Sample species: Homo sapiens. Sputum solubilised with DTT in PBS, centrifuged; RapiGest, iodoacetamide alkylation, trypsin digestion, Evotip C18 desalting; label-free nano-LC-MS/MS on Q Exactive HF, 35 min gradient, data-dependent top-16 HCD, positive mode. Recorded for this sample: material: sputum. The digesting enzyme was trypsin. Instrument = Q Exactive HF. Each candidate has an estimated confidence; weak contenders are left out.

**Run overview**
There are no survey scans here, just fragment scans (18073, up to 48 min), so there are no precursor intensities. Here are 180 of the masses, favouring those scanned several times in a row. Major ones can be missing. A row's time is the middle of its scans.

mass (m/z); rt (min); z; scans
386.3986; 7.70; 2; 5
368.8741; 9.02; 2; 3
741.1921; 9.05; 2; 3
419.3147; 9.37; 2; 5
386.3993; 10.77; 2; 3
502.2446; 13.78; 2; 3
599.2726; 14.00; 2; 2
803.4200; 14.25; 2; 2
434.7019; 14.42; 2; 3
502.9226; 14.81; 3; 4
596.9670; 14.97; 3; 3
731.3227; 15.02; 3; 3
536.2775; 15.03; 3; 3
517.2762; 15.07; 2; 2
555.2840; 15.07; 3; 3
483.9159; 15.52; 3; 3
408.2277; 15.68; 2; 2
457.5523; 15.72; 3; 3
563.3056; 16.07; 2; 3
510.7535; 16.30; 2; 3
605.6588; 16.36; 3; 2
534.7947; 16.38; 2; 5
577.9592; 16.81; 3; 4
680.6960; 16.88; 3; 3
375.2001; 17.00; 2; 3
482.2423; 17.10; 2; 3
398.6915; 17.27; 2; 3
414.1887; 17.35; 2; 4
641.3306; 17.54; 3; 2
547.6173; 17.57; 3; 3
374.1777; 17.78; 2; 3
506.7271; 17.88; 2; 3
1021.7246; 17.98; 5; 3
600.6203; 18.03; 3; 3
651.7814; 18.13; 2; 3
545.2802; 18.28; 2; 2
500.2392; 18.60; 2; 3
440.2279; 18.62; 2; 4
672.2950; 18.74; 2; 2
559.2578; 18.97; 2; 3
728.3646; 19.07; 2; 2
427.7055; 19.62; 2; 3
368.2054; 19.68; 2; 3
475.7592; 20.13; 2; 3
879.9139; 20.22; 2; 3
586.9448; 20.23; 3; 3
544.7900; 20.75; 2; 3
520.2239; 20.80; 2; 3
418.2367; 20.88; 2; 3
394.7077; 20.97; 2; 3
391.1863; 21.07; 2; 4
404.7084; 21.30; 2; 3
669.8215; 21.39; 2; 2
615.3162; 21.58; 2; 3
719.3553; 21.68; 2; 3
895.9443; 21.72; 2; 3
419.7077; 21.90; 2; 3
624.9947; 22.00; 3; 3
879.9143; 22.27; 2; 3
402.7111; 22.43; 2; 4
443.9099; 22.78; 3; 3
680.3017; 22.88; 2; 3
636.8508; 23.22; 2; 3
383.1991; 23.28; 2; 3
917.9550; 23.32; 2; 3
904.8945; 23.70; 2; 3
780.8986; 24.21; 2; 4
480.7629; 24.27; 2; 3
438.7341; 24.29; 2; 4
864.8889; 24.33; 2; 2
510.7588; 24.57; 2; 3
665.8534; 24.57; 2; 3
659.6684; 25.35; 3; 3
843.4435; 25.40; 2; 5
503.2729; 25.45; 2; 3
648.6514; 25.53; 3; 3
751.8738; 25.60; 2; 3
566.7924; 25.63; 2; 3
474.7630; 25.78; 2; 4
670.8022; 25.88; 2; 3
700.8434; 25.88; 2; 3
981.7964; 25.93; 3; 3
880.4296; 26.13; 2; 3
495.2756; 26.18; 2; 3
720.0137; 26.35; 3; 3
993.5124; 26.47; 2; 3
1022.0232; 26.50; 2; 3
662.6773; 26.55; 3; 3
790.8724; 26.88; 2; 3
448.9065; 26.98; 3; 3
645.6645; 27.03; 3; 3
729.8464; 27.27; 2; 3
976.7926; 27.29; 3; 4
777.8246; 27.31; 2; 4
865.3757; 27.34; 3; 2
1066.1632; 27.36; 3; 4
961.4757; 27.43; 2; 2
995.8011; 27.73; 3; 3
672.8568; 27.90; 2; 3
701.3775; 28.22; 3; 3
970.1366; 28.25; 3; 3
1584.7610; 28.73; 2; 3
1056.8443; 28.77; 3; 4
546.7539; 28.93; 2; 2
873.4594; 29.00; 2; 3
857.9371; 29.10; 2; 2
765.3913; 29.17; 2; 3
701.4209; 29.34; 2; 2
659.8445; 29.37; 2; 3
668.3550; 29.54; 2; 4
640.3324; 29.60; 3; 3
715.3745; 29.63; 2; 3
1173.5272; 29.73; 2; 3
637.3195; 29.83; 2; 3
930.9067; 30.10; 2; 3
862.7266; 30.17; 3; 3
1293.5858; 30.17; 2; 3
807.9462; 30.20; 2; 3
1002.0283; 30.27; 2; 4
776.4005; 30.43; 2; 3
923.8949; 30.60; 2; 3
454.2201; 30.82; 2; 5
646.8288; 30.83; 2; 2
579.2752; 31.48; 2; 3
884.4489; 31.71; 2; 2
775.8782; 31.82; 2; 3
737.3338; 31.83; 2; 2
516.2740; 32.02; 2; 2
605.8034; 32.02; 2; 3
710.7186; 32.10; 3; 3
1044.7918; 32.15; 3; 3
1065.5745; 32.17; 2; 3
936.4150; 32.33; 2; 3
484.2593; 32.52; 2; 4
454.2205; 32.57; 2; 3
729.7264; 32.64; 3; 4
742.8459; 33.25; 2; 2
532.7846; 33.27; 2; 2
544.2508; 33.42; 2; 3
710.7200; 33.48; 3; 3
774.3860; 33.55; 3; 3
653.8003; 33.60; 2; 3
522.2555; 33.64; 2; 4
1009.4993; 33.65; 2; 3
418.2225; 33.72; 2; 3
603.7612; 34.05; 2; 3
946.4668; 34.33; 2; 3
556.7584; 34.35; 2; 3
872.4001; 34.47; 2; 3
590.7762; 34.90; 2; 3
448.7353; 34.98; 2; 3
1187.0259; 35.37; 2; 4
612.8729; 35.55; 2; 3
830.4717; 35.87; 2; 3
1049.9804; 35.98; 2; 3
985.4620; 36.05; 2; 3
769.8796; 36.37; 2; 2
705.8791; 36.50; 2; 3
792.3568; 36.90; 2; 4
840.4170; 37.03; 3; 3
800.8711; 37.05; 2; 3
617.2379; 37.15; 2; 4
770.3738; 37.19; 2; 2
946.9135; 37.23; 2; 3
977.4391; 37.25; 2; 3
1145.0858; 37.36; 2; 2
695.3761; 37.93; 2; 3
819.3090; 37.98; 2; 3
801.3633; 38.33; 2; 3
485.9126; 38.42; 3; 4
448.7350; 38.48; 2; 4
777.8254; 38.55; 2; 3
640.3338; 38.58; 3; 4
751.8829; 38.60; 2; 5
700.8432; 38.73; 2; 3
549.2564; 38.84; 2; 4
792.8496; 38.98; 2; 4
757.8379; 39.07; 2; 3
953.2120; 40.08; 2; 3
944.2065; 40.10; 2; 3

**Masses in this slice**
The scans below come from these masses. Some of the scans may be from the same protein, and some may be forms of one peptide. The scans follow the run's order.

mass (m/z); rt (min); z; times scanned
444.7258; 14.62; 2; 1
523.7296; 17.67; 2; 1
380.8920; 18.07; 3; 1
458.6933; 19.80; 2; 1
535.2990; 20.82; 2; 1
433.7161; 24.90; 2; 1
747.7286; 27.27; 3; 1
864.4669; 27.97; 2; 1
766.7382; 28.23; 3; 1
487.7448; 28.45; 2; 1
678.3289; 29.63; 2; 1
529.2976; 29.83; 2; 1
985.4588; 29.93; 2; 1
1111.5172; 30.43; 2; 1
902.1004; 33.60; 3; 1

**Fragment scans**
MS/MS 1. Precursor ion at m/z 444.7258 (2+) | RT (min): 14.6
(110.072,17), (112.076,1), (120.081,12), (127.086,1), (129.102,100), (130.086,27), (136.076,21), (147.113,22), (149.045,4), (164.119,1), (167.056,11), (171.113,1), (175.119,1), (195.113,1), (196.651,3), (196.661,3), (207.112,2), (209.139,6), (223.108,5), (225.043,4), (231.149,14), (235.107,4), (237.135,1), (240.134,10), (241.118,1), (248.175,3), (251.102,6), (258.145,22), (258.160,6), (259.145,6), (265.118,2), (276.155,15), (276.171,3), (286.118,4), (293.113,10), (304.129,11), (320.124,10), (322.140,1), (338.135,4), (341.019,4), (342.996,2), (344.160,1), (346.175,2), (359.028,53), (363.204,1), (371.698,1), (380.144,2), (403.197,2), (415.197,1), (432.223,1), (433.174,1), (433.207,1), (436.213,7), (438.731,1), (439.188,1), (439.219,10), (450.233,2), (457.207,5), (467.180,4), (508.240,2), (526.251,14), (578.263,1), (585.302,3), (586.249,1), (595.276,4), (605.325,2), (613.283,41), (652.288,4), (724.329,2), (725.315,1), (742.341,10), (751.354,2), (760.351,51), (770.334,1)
First choice: KFSSYEK - confident, 99%
Assigned peaks: [(147.113, "y1"), (276.155, "y2"), (439.219, "y3"), (526.251, "y4"), (613.283, "y5"), (760.351, "y6"), (276.171, "b2"), (363.204, "b3"), (450.233, "b4"), (742.341, "b6"), (129.102, "y1-H2O"), (130.086, "y1-NH3"), (258.145, "y2-H2O"), (508.240, "y4-H2O"), (258.160, "b2-H2O"), (259.145, "b2-NH3"), (346.175, "b3-NH3"), (432.223, "b4-H2O"), (433.207, "b4-NH3"), (724.329, "b6-H2O"), (725.315, "b6-NH3"), (248.175, "a2"), (436.213, "prec-NH3^2"), (207.112, "int. FS-CO"), (223.108, "int. SY-CO"), (235.107, "int. FS"), (251.102, "int. SY"), (265.118, "int. YE-CO"), (293.113, "int. YE"), (304.129, "int. FSS-H2O"), (320.124, "int. SSY-H2O"), (322.140, "int. FSS"), (338.135, "int. SSY"), (380.144, "int. SYE"), (467.180, "int. SSYE"), (120.081, "imm F"), (136.076, "imm Y")]

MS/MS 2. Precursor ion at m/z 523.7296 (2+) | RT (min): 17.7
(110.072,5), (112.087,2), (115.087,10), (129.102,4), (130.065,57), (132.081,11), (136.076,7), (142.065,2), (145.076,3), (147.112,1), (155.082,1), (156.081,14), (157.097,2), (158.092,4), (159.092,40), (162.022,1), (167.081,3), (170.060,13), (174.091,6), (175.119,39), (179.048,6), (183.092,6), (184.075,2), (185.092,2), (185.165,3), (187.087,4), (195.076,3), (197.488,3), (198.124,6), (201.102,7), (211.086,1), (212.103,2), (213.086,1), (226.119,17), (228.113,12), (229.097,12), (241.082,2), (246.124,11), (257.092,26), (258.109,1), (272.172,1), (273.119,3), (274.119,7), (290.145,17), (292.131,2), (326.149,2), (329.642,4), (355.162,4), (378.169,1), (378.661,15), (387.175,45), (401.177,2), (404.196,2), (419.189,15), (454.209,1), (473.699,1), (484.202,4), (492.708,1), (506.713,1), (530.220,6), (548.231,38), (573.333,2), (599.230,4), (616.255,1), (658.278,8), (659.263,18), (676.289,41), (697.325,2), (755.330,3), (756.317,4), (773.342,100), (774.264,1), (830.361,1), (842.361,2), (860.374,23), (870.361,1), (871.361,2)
First choice: WSPQEEDR - confident, 99%
Assigned peaks: [(175.119, "y1"), (290.145, "y2"), (419.189, "y3"), (548.231, "y4"), (676.289, "y5"), (773.342, "y6"), (387.175, "y6^2"), (860.374, "y7"), (274.119, "b2"), (158.092, "y1-NH3"), (273.119, "y2-NH3"), (401.177, "y3-H2O"), (530.220, "y4-H2O"), (658.278, "y5-H2O"), (659.263, "y5-NH3"), (329.642, "y5-H2O^2"), (755.330, "y6-H2O"), (756.317, "y6-NH3"), (378.169, "y6-H2O^2"), (378.661, "y6-NH3^2"), (842.361, "y7-H2O"), (246.124, "a2"), (157.097, "int. SP-CO"), (167.081, "int. SP-H2O"), (185.092, "int. SP"), (198.124, "int. PQ-CO"), (226.119, "int. PQ"), (258.109, "int. QE"), (355.162, "int. PQE"), (484.202, "int. PQEE"), (599.230, "int. PQEED"), (112.087, "imm R-NH3"), (159.092, "imm W")]

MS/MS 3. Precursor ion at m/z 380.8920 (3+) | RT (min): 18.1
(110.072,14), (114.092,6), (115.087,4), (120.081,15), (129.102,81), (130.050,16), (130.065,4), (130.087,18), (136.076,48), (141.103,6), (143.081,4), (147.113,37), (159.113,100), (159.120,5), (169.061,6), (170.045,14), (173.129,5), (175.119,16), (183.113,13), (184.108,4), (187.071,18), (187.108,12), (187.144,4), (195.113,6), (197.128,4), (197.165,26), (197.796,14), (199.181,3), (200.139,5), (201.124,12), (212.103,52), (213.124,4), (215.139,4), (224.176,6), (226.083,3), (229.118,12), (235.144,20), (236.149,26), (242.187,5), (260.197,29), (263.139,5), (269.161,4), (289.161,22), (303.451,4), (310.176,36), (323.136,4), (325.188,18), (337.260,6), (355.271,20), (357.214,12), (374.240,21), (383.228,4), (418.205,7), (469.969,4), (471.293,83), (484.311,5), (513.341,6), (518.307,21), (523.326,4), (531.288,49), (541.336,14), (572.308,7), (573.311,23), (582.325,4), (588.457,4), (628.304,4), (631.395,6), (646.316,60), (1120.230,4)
First choice: KIIEGEPNLK - confident, 99%
Assigned peaks: [(147.113, "y1"), (260.197, "y2"), (374.240, "y3"), (471.293, "y4"), (236.149, "y4^2"), (242.187, "b2"), (355.271, "b3"), (484.311, "b4"), (541.336, "b5"), (129.102, "y1-H2O"), (130.087, "y1-NH3"), (357.214, "y3-NH3"), (582.325, "y5-H2O"), (224.176, "b2-H2O"), (337.260, "b3-H2O"), (523.326, "b5-H2O"), (513.341, "a5"), (325.188, "int. PNL")]

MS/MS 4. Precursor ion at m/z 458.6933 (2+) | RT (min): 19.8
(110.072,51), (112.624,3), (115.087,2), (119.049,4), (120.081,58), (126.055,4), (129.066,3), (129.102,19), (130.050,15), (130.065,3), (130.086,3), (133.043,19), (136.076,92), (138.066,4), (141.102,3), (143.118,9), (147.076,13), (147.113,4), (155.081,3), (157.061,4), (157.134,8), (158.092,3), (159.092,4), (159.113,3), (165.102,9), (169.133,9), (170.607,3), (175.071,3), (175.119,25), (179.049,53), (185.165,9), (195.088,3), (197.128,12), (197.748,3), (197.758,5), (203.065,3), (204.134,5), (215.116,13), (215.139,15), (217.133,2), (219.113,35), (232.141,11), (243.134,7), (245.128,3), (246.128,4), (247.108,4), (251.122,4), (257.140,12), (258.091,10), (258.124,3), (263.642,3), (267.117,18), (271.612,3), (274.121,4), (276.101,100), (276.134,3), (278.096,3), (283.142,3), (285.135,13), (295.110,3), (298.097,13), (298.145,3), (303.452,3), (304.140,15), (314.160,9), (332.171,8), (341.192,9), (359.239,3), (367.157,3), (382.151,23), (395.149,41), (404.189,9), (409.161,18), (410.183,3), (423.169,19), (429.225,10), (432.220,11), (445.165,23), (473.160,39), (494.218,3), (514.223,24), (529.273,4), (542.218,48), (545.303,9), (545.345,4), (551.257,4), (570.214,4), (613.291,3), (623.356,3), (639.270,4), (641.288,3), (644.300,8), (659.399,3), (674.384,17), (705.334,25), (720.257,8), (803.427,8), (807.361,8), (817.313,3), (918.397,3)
First choice: VPC[Carbamidomethyl]HFPC[Carbamidomethyl] - fairly confident, 90%
Assigned peaks: [(179.049, "y1"), (276.101, "y2"), (423.169, "y3"), (720.257, "y5"), (817.313, "y6"), (409.161, "y6^2"), (197.128, "b2"), (494.218, "b4"), (641.288, "b5"), (258.091, "y2-H2O"), (542.218, "y4-H2O"), (169.133, "a2"), (613.291, "a5"), (395.149, "int. PC[Carbamidomethyl]H"), (445.165, "int. C[Carbamidomethyl]HF"), (639.270, "int. PC[Carbamidomethyl]HFP"), (110.072, "imm H"), (120.081, "imm F"), (133.043, "imm C(cam)")]

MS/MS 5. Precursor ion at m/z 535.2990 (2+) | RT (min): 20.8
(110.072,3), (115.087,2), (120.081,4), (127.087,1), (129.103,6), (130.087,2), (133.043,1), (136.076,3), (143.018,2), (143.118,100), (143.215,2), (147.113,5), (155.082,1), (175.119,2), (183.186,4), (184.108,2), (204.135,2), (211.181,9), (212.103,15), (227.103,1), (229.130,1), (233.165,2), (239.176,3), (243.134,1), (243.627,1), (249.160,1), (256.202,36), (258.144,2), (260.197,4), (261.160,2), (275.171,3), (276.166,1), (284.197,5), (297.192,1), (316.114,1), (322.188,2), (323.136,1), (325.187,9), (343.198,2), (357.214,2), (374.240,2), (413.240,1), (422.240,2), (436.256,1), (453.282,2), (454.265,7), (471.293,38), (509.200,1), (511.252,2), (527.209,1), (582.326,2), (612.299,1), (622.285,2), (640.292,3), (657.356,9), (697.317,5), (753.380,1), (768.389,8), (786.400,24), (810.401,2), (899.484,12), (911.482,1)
Against scan 3, this peptide measures about 71.07 Da lighter. Recurring here: scan 3's y1, y2, y3 and y4. Shifted by that mass: that scan's b3 to 284.197 (b2 here), b4 to 413.240 (b3 here).
First choice: [Carbamidomethyl]-IIEGEPNLK - fairly confident, 90%
Assigned peaks: [(147.113, "y1"), (260.197, "y2"), (374.240, "y3"), (471.293, "y4"), (657.356, "y6"), (786.400, "y7"), (899.484, "y8"), (284.197, "b2"), (413.240, "b3"), (810.401, "b7"), (129.103, "y1-H2O"), (130.087, "y1-NH3"), (357.214, "y3-NH3"), (453.282, "y4-H2O"), (454.265, "y4-NH3"), (582.326, "y5-H2O"), (768.389, "y7-H2O"), (143.118, "a1"), (256.202, "a2"), (184.108, "int. PN-CO"), (212.103, "int. PN"), (227.103, "int. EP"), (243.134, "int. IE"), (316.114, "int. EGE"), (325.187, "int. PNL")]

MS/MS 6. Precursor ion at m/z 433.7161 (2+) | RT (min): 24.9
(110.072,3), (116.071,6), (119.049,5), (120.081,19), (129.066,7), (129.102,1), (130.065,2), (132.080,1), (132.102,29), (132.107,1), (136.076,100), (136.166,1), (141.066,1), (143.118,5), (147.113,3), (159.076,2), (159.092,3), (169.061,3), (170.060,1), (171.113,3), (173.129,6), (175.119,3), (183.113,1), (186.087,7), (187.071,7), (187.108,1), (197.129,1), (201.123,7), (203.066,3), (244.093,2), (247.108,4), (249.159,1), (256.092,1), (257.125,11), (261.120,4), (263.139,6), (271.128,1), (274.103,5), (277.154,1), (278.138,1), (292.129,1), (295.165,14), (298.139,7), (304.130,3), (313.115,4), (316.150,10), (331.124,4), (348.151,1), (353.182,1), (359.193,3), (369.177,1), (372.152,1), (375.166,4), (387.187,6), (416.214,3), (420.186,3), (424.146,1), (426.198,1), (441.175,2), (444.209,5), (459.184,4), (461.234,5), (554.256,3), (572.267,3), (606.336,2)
First choice: LSDAGQYL - confident, 99%
Assigned peaks: [(132.102, "y1"), (295.165, "y2"), (201.123, "b2"), (316.150, "b3"), (387.187, "b4"), (444.209, "b5"), (572.267, "b6"), (277.154, "y2-H2O"), (183.113, "b2-H2O"), (298.139, "b3-H2O"), (369.177, "b4-H2O"), (426.198, "b5-H2O"), (554.256, "b6-H2O"), (173.129, "a2"), (359.193, "a4"), (416.214, "a5"), (129.066, "int. AG"), (159.076, "int. DA-CO"), (186.087, "int. GQ"), (187.071, "int. DA"), (203.066, "int. SD"), (244.093, "int. DAG"), (256.092, "int. SDA-H2O"), (257.125, "int. AGQ"), (274.103, "int. SDA"), (292.129, "int. QY"), (331.124, "int. SDAG"), (372.152, "int. DAGQ"), (420.186, "int. AGQY"), (136.076, "imm Y")]

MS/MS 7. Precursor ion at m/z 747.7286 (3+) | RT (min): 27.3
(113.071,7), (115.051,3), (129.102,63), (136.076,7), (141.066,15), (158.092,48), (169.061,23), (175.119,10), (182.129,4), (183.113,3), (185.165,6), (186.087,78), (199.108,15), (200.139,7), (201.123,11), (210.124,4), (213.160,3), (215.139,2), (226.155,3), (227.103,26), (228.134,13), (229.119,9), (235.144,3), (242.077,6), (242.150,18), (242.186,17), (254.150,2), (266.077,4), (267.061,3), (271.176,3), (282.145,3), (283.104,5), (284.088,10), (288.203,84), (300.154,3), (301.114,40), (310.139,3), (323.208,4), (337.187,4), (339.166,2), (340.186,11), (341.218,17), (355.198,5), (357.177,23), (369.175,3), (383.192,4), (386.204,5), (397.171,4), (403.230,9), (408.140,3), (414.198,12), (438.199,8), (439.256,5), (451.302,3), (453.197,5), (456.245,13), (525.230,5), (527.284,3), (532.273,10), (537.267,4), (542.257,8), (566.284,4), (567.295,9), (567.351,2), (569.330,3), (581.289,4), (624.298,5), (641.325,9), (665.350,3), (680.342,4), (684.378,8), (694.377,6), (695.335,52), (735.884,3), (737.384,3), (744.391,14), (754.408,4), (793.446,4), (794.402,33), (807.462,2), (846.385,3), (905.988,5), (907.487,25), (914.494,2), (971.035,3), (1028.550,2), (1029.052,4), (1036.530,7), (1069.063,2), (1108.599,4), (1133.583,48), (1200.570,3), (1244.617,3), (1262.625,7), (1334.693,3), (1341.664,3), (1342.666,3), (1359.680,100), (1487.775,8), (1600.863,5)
First choice: NADLQVLKPEPELVYEDLR - confident, 99%
Assigned peaks: [(175.119, "y1"), (288.203, "y2"), (403.230, "y3"), (532.273, "y4"), (695.335, "y5"), (794.402, "y6"), (907.487, "y7"), (1036.530, "y8"), (1133.583, "y9"), (567.295, "y9^2"), (1262.625, "y10"), (1359.680, "y11"), (680.342, "y11^2"), (1487.775, "y12"), (744.391, "y12^2"), (1600.863, "y13"), (914.494, "y15^2"), (971.035, "y16^2"), (1028.550, "y17^2"), (186.087, "b2"), (301.114, "b3"), (414.198, "b4"), (542.257, "b5"), (641.325, "b6"), (754.408, "b7"), (1108.599, "b10"), (1334.693, "b12"), (271.176, "y2-NH3"), (386.204, "y3-NH3"), (339.166, "y5-H2O^2"), (1244.617, "y10-H2O"), (1341.664, "y11-H2O"), (735.884, "y12-NH3^2"), (905.988, "y15-NH3^2"), (169.061, "b2-NH3"), (283.104, "b3-H2O"), (284.088, "b3-NH3"), (397.171, "b4-NH3"), (525.230, "b5-NH3"), (624.298, "b6-NH3"), (737.384, "b7-NH3"), (158.092, "a2"), (185.165, "int. VL-CO"), (199.108, "int. PE-CO"), (200.139, "int. QV-CO"), (201.123, "int. DL-CO"), (213.160, "int. VL"), (226.155, "int. KP"), (227.103, "int. PE"), (228.134, "int. QV"), (229.119, "int. DL"), (242.150, "int. LQ"), (242.186, "int. LK"), (300.154, "int. ADL"), (337.187, "int. KPE-H2O"), (340.186, "int. PEL"), (341.218, "int. LQV"), (355.198, "int. KPE"), (357.177, "int. DLQ"), (408.140, "int. YED"), (439.256, "int. PELV"), (453.197, "int. PEPE"), (456.245, "int. DLQV"), (566.284, "int. PEPEL"), (665.350, "int. PEPELV"), (136.076, "imm Y"), (1029.052, "y17^2 iso1"), (1342.666, "y11-H2O iso1")]

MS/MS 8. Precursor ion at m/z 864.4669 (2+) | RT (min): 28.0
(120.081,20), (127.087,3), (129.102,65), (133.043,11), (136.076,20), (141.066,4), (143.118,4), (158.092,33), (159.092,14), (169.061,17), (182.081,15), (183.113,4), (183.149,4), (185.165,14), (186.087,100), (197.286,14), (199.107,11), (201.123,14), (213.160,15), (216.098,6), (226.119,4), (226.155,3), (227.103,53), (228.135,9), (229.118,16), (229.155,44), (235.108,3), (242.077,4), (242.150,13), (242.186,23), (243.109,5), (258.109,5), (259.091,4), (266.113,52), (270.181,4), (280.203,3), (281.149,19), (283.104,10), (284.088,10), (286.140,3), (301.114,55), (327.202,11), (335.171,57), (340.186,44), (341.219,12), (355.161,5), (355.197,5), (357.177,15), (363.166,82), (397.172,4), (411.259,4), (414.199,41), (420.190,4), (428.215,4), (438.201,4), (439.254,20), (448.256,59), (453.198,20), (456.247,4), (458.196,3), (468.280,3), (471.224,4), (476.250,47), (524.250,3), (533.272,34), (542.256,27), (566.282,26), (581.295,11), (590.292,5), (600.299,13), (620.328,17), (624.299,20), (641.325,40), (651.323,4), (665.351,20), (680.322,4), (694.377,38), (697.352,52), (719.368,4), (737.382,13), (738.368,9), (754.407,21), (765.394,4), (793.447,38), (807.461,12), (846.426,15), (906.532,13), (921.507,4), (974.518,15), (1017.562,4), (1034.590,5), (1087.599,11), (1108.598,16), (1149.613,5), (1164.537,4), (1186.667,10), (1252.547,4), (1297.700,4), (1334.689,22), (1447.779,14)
Against scan 7, the neutral mass is about 513.24 Da lighter. Shared peaks include that scan's b2, b3, b4, b5, b6, b7, b10 and b12. Moved by the same mass: scan 7's y6 to 281.149 (y2 here), y9 to 620.328 (y5 here), y11 to 846.426 (y7 here), y12 to 974.518 (y8 here), y13 to 1087.599 (y9 here).
First choice: NADLQVLKPEPELVY - confident, 99%
Assigned peaks: [(182.081, "y1"), (281.149, "y2"), (620.328, "y5"), (846.426, "y7"), (974.518, "y8"), (1087.599, "y9"), (1186.667, "y10"), (186.087, "b2"), (301.114, "b3"), (414.199, "b4"), (542.256, "b5"), (641.325, "b6"), (754.407, "b7"), (1108.598, "b10"), (1334.689, "b12"), (1447.779, "b13"), (1297.700, "y11-NH3"), (169.061, "b2-NH3"), (283.104, "b3-H2O"), (284.088, "b3-NH3"), (397.172, "b4-NH3"), (524.250, "b5-H2O"), (624.299, "b6-NH3"), (737.382, "b7-NH3"), (158.092, "a2"), (340.186, "int. PEL"), (341.219, "int. LQV"), (355.197, "int. KPE"), (357.177, "int. DLQ"), (428.215, "int. ADLQ"), (439.254, "int. PELV"), (453.198, "int. PEPE"), (456.247, "int. DLQV"), (468.280, "int. LKPE"), (566.282, "int. PEPEL"), (665.351, "int. PEPELV"), (136.076, "imm Y")]

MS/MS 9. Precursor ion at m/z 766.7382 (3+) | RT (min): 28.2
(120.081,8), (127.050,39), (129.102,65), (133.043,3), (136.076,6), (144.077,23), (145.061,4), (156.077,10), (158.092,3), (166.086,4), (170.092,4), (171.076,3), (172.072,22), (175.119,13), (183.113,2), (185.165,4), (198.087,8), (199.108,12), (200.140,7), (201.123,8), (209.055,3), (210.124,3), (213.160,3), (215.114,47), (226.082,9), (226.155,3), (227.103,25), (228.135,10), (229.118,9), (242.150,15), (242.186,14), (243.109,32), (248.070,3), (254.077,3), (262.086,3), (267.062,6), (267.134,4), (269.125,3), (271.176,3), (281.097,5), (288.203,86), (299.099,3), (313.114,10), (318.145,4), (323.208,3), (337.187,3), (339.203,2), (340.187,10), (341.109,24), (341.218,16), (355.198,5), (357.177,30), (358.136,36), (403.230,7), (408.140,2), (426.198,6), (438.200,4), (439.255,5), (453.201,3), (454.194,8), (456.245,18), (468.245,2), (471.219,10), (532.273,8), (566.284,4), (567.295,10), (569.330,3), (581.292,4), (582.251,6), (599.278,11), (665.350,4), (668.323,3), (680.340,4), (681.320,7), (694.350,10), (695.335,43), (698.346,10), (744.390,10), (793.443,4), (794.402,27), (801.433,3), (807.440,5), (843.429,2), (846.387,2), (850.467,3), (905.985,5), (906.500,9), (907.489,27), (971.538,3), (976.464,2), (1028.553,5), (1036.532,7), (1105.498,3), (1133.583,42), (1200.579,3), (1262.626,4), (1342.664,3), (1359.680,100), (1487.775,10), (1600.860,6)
Against scan 7, the neutral mass is about 57.03 Da heavier. The peaks in common include that scan's y9^2, y10, y11, y11^2, y12, y12^2, y13 and y17^2. Shifted by that mass: scan 7's b2 to 243.109, b3 to 358.136, b4 to 471.219, b5 to 599.278, b6 to 698.346.
First choice: [Carbamidomethyl]-NADLQVLKPEPELVYEDLR - leaning, 70%
Assigned peaks: [(175.119, "y1"), (288.203, "y2"), (403.230, "y3"), (532.273, "y4"), (695.335, "y5"), (794.402, "y6"), (907.489, "y7"), (1036.532, "y8"), (1133.583, "y9"), (567.295, "y9^2"), (1262.626, "y10"), (1359.680, "y11"), (680.340, "y11^2"), (1487.775, "y12"), (744.390, "y12^2"), (1600.860, "y13"), (850.467, "y14^2"), (1028.553, "y17^2"), (172.072, "b1"), (243.109, "b2"), (358.136, "b3"), (471.219, "b4"), (599.278, "b5"), (698.346, "b6"), (158.092, "y1-NH3"), (271.176, "y2-NH3"), (1342.664, "y11-NH3"), (905.985, "y15-NH3^2"), (226.082, "b2-NH3"), (341.109, "b3-NH3"), (454.194, "b4-NH3"), (582.251, "b5-NH3"), (681.320, "b6-NH3"), (144.077, "a1"), (215.114, "a2"), (185.165, "int. VL-CO"), (199.108, "int. PE-CO"), (200.140, "int. QV-CO"), (201.123, "int. DL-CO"), (213.160, "int. VL"), (226.155, "int. KP"), (227.103, "int. PE"), (228.135, "int. QV"), (229.118, "int. DL"), (242.150, "int. LQ"), (242.186, "int. LK"), (337.187, "int. KPE-H2O"), (340.187, "int. PEL"), (341.218, "int. LQV"), (355.198, "int. KPE"), (357.177, "int. DLQ"), (408.140, "int. YED"), (439.255, "int. PELV"), (453.201, "int. PEPE"), (456.245, "int. DLQV"), (566.284, "int. PEPEL"), (665.350, "int. PEPELV"), (136.076, "imm Y")]

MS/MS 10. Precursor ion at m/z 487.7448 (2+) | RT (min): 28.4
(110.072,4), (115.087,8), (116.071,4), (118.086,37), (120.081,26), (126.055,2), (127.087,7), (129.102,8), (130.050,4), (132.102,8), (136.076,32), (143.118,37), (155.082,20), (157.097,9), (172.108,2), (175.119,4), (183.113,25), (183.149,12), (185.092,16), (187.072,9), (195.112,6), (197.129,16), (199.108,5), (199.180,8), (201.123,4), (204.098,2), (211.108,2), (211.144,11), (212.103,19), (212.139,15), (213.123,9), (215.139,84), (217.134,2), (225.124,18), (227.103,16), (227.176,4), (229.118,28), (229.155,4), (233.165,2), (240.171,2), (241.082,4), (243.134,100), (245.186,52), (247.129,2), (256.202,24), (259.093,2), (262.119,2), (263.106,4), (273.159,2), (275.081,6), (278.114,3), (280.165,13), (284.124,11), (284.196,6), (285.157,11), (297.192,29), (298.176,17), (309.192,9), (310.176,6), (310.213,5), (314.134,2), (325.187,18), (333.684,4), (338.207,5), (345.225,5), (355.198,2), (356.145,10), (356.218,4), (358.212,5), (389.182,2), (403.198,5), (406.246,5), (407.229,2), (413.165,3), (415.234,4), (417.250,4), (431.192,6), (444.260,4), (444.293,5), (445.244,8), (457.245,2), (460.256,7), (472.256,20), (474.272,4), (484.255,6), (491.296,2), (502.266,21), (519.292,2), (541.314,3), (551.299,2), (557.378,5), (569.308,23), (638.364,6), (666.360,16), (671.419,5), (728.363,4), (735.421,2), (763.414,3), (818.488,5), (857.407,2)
First choice: SPIFGPEEV - confident, 98%
Assigned peaks: [(118.086, "y1"), (247.129, "y2"), (185.092, "b2"), (298.176, "b3"), (445.244, "b4"), (502.266, "b5"), (728.363, "b7"), (857.407, "b8"), (229.118, "y2-H2O"), (280.165, "b3-H2O"), (484.255, "b5-H2O"), (157.097, "a2"), (417.250, "a4"), (474.272, "a5"), (120.081, "imm F")]

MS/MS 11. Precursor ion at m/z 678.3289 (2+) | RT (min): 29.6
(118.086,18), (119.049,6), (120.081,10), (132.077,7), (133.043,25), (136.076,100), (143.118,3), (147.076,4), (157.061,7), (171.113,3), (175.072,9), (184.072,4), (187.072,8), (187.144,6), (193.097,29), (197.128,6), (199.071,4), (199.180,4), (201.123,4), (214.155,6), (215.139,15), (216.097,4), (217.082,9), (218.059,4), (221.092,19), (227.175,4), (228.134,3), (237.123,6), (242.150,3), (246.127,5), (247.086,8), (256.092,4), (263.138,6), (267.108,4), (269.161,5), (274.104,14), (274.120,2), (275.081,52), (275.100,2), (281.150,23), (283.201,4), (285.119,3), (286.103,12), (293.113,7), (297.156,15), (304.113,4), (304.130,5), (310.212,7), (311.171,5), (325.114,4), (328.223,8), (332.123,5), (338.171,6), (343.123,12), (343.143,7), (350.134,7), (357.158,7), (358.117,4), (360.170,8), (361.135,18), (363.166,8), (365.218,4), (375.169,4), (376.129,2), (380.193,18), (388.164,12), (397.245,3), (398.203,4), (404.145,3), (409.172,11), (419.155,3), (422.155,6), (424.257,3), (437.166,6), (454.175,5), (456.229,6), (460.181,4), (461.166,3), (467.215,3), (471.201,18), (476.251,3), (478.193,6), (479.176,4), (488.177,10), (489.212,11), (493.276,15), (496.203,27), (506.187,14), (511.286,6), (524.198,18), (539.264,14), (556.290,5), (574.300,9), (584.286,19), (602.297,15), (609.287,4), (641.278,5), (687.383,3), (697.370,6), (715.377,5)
First choice: GGC[Carbamidomethyl]ITLISSEGYV - confident, 99%
Assigned peaks: [(118.086, "y1"), (281.150, "y2"), (338.171, "y3"), (467.215, "y4"), (641.278, "y6"), (275.081, "b3"), (388.164, "b4"), (489.212, "b5"), (602.297, "b6"), (715.377, "b7"), (263.138, "y2-H2O"), (471.201, "b5-H2O"), (584.286, "b6-H2O"), (697.370, "b7-H2O"), (247.086, "a3"), (360.170, "a4"), (574.300, "a6"), (687.383, "a7"), (256.092, "int. SEG-H2O"), (274.104, "int. SEG"), (286.103, "int. SSE-H2O"), (304.113, "int. SSE"), (310.212, "int. ITL-H2O"), (328.223, "int. ITL"), (332.123, "int. EGY-H2O"), (350.134, "int. EGY"), (357.158, "int. C[Carbamidomethyl]IT-H2O"), (361.135, "int. SSEG"), (375.169, "int. C[Carbamidomethyl]IT"), (437.166, "int. SEGY"), (133.043, "imm C(cam)"), (136.076, "imm Y")]

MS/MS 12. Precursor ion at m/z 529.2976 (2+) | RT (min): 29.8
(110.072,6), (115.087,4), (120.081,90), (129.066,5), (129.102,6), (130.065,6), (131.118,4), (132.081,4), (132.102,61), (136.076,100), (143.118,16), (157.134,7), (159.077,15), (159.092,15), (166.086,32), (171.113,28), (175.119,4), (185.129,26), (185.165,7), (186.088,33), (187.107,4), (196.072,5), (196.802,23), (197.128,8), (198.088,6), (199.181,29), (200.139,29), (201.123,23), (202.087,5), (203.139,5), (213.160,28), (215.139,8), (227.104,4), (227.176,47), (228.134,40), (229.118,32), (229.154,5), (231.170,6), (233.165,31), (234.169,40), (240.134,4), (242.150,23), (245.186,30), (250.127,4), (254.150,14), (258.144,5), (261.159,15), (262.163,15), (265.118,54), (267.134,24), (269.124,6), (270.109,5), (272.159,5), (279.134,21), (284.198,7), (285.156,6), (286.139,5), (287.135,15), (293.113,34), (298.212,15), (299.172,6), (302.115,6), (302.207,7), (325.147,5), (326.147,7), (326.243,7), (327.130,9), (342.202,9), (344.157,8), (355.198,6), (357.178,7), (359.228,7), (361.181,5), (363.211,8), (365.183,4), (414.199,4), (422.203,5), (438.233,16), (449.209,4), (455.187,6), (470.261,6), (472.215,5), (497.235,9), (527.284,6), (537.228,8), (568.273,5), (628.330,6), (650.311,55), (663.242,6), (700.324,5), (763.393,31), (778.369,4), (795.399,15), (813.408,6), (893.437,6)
First choice: LDIQGTGQLL - fairly confident, 90%
Assigned peaks: [(132.102, "y1"), (245.186, "y2"), (229.118, "b2"), (342.202, "b3"), (470.261, "b4"), (527.284, "b5"), (628.330, "b6"), (813.408, "b8"), (227.176, "y2-H2O"), (795.399, "b8-H2O"), (201.123, "a2")]

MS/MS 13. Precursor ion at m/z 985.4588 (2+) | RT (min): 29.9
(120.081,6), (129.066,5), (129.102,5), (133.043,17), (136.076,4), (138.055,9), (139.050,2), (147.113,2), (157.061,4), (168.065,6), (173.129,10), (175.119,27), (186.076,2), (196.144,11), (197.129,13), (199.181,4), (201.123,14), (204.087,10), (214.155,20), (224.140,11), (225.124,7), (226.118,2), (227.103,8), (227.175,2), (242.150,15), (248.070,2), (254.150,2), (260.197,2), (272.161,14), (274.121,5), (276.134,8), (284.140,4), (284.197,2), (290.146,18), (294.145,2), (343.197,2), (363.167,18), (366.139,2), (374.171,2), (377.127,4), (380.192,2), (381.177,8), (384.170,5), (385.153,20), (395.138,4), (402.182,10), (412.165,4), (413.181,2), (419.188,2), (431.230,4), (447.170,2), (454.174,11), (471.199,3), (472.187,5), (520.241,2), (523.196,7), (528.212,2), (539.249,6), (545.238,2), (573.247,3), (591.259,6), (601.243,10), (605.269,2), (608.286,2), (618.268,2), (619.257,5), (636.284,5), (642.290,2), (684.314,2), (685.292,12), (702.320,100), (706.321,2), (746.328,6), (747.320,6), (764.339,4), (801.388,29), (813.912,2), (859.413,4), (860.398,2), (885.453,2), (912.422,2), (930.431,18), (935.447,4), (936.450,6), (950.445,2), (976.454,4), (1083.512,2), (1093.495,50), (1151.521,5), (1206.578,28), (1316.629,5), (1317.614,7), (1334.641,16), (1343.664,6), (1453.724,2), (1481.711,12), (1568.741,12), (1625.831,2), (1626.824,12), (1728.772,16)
First choice: QLC[Carbamidomethyl]SFQIYEVPWEDR - confident, 99%
Assigned peaks: [(175.119, "y1"), (290.146, "y2"), (419.188, "y3"), (605.269, "y4"), (702.320, "y5"), (801.388, "y6"), (930.431, "y7"), (1093.495, "y8"), (1206.578, "y9"), (1334.641, "y10"), (1481.711, "y11"), (1568.741, "y12"), (1728.772, "y13"), (242.150, "b2"), (402.182, "b3"), (636.284, "b5"), (764.339, "b6"), (684.314, "y5-H2O"), (685.292, "y5-NH3"), (912.422, "y7-H2O"), (1316.629, "y10-H2O"), (1317.614, "y10-NH3"), (224.140, "b2-H2O"), (225.124, "b2-NH3"), (384.170, "b3-H2O"), (385.153, "b3-NH3"), (471.199, "b4-H2O"), (472.187, "b4-NH3"), (618.268, "b5-H2O"), (619.257, "b5-NH3"), (746.328, "b6-H2O"), (747.320, "b6-NH3"), (859.413, "b7-H2O"), (860.398, "b7-NH3"), (1151.521, "b9-H2O"), (214.155, "a2"), (608.286, "a5"), (976.454, "prec-H2O^2"), (197.129, "int. VP"), (248.070, "int. C[Carbamidomethyl]S"), (274.121, "int. LC[Carbamidomethyl]"), (276.134, "int. FQ"), (284.140, "int. PW"), (363.167, "int. SFQ"), (377.127, "int. C[Carbamidomethyl]SF-H2O"), (395.138, "int. C[Carbamidomethyl]SF"), (413.181, "int. PWE"), (523.196, "int. C[Carbamidomethyl]SFQ"), (528.212, "int. PWED"), (120.081, "imm F"), (133.043, "imm C(cam)"), (136.076, "imm Y")]

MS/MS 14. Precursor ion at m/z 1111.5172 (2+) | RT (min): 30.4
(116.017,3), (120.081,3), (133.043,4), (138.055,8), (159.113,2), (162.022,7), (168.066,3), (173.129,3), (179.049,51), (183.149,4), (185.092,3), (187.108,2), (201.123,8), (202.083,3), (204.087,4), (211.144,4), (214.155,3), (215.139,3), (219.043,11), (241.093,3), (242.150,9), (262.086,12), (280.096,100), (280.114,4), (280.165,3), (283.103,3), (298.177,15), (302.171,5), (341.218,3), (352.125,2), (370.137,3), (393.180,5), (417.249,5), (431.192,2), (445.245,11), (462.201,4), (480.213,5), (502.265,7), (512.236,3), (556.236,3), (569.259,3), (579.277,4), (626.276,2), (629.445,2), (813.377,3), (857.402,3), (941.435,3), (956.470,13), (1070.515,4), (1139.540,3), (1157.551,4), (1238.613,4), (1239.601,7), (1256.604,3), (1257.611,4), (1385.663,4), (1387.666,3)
Against scan 10, the neutral mass is about 1247.54 Da heavier. Recurring here: that scan's b2, b3, b4, b5 and b8.
First choice: SPIFGPEEVNSVEGNSVSITC[Carbamidomethyl] - confident, 99%
Assigned peaks: [(179.049, "y1"), (280.096, "y2"), (393.180, "y3"), (480.213, "y4"), (579.277, "y5"), (185.092, "b2"), (298.177, "b3"), (445.245, "b4"), (502.265, "b5"), (857.402, "b8"), (956.470, "b9"), (1070.515, "b10"), (1157.551, "b11"), (1256.604, "b12"), (1385.663, "b13"), (262.086, "y2-H2O"), (462.201, "y4-H2O"), (280.165, "b3-H2O"), (1139.540, "b11-H2O"), (1238.613, "b12-H2O"), (1239.601, "b12-NH3"), (417.249, "a4"), (159.113, "int. SV-CO"), (173.129, "int. SI-CO"), (183.149, "int. PI-CO"), (187.108, "int. SV"), (201.123, "int. SI"), (202.083, "int. NS"), (211.144, "int. PI"), (215.139, "int. IT"), (302.171, "int. SIT"), (431.192, "int. FGPE"), (569.259, "int. PEEVN"), (120.081, "imm F"), (133.043, "imm C(cam)"), (1257.611, "b12 iso1")]

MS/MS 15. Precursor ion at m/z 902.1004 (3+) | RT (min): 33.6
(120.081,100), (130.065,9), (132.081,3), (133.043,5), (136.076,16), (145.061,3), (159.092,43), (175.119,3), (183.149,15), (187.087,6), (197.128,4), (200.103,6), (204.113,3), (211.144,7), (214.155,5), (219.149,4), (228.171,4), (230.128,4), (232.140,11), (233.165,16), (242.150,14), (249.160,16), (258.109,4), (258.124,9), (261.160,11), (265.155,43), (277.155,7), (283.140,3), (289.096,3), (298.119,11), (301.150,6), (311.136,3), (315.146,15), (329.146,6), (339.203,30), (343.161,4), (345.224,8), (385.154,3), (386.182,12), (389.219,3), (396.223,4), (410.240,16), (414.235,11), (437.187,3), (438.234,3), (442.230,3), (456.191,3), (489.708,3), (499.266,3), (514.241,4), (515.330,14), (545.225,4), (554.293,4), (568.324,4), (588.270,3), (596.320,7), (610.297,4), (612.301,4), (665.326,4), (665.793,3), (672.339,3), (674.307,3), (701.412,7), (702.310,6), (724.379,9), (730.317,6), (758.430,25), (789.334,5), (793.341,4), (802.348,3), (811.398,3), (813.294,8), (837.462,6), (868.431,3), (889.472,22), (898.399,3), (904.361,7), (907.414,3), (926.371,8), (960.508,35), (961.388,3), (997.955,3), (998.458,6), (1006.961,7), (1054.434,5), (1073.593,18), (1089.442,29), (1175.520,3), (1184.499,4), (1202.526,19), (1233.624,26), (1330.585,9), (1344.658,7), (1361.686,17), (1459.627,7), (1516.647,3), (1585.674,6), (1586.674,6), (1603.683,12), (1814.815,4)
First choice: YLC[Carbamidomethyl]GAHSDGQLQEGSPIQAWQLFV - confident, 99%
Assigned peaks: [(265.155, "y2"), (277.155, "b2"), (437.187, "b3"), (789.334, "b7"), (904.361, "b8"), (961.388, "b9"), (1089.442, "b10"), (545.225, "b10^2"), (1202.526, "b11"), (1330.585, "b12"), (665.793, "b12^2"), (1459.627, "b13"), (730.317, "b13^2"), (1516.647, "b14"), (1603.683, "b15"), (802.348, "b15^2"), (907.414, "b17^2"), (1006.961, "b19^2"), (1585.674, "b15-H2O"), (793.341, "b15-H2O^2"), (898.399, "b17-H2O^2"), (997.955, "b19-H2O^2"), (249.160, "a2"), (145.061, "int. GS"), (183.149, "int. PI-CO"), (200.103, "int. QA"), (211.144, "int. PI"), (214.155, "int. QL-CO"), (230.128, "int. AW-CO"), (233.165, "int. LF-CO"), (242.150, "int. QL"), (258.109, "int. QE"), (258.124, "int. AW"), (261.160, "int. LF"), (289.096, "int. C[Carbamidomethyl]GA"), (315.146, "int. WQ"), (339.203, "int. PIQ"), (386.182, "int. QAW"), (389.219, "int. QLF"), (410.240, "int. PIQA"), (499.266, "int. IQAW"), (514.241, "int. QAWQ"), (596.320, "int. PIQAW"), (724.379, "int. PIQAWQ"), (120.081, "imm F"), (133.043, "imm C(cam)"), (136.076, "imm Y"), (159.092, "imm W"), (998.458, "b19-H2O^2 iso1"), (1586.674, "b15-H2O iso1")]

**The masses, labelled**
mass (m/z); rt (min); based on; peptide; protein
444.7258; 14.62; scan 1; KFSSYEK; PIGR
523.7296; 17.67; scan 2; WSPQEEDR; CST2
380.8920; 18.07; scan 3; KIIEGEPNLK; PIGR
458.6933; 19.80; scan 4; VPC[Carbamidomethyl]HFPC[Carbamidomethyl]; PIGR
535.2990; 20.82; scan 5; [Carbamidomethyl]-IIEGEPNLK; PIGR
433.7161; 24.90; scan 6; LSDAGQYL; PIGR
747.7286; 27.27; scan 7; NADLQVLKPEPELVYEDLR; PIGR
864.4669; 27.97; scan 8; NADLQVLKPEPELVY; PIGR
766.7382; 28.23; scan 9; [Carbamidomethyl]-NADLQVLKPEPELVYEDLR (uncertain); PIGR, if the peptide is right
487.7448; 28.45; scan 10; SPIFGPEEV; PIGR
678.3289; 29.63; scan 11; GGC[Carbamidomethyl]ITLISSEGYV; PIGR
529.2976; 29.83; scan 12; LDIQGTGQLL; PIGR
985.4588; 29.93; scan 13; QLC[Carbamidomethyl]SFQIYEVPWEDR; CST2
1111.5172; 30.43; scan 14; SPIFGPEEVNSVEGNSVSITC[Carbamidomethyl]; PIGR
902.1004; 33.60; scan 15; YLC[Carbamidomethyl]GAHSDGQLQEGSPIQAWQLFV; PIGR

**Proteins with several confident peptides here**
- Scans 1, 3, 4, 5, 6, 7, 8, 10, 11, 12, 14 and 15: 12 peptides of Polymeric immunoglobulin receptor (PIGR, P01833). These scans cover residues 20-40, 62-74, 193-202, 212-219, 232-250, 323-346, 456-465 and 480-493 of its 764 residues. Scan 9 may belong here too.
- Scans 2 and 13: 2 peptides of Cystatin-SA (CST2, P09228). These scans cover residues 21-28 and 116-130 of its 141 residues.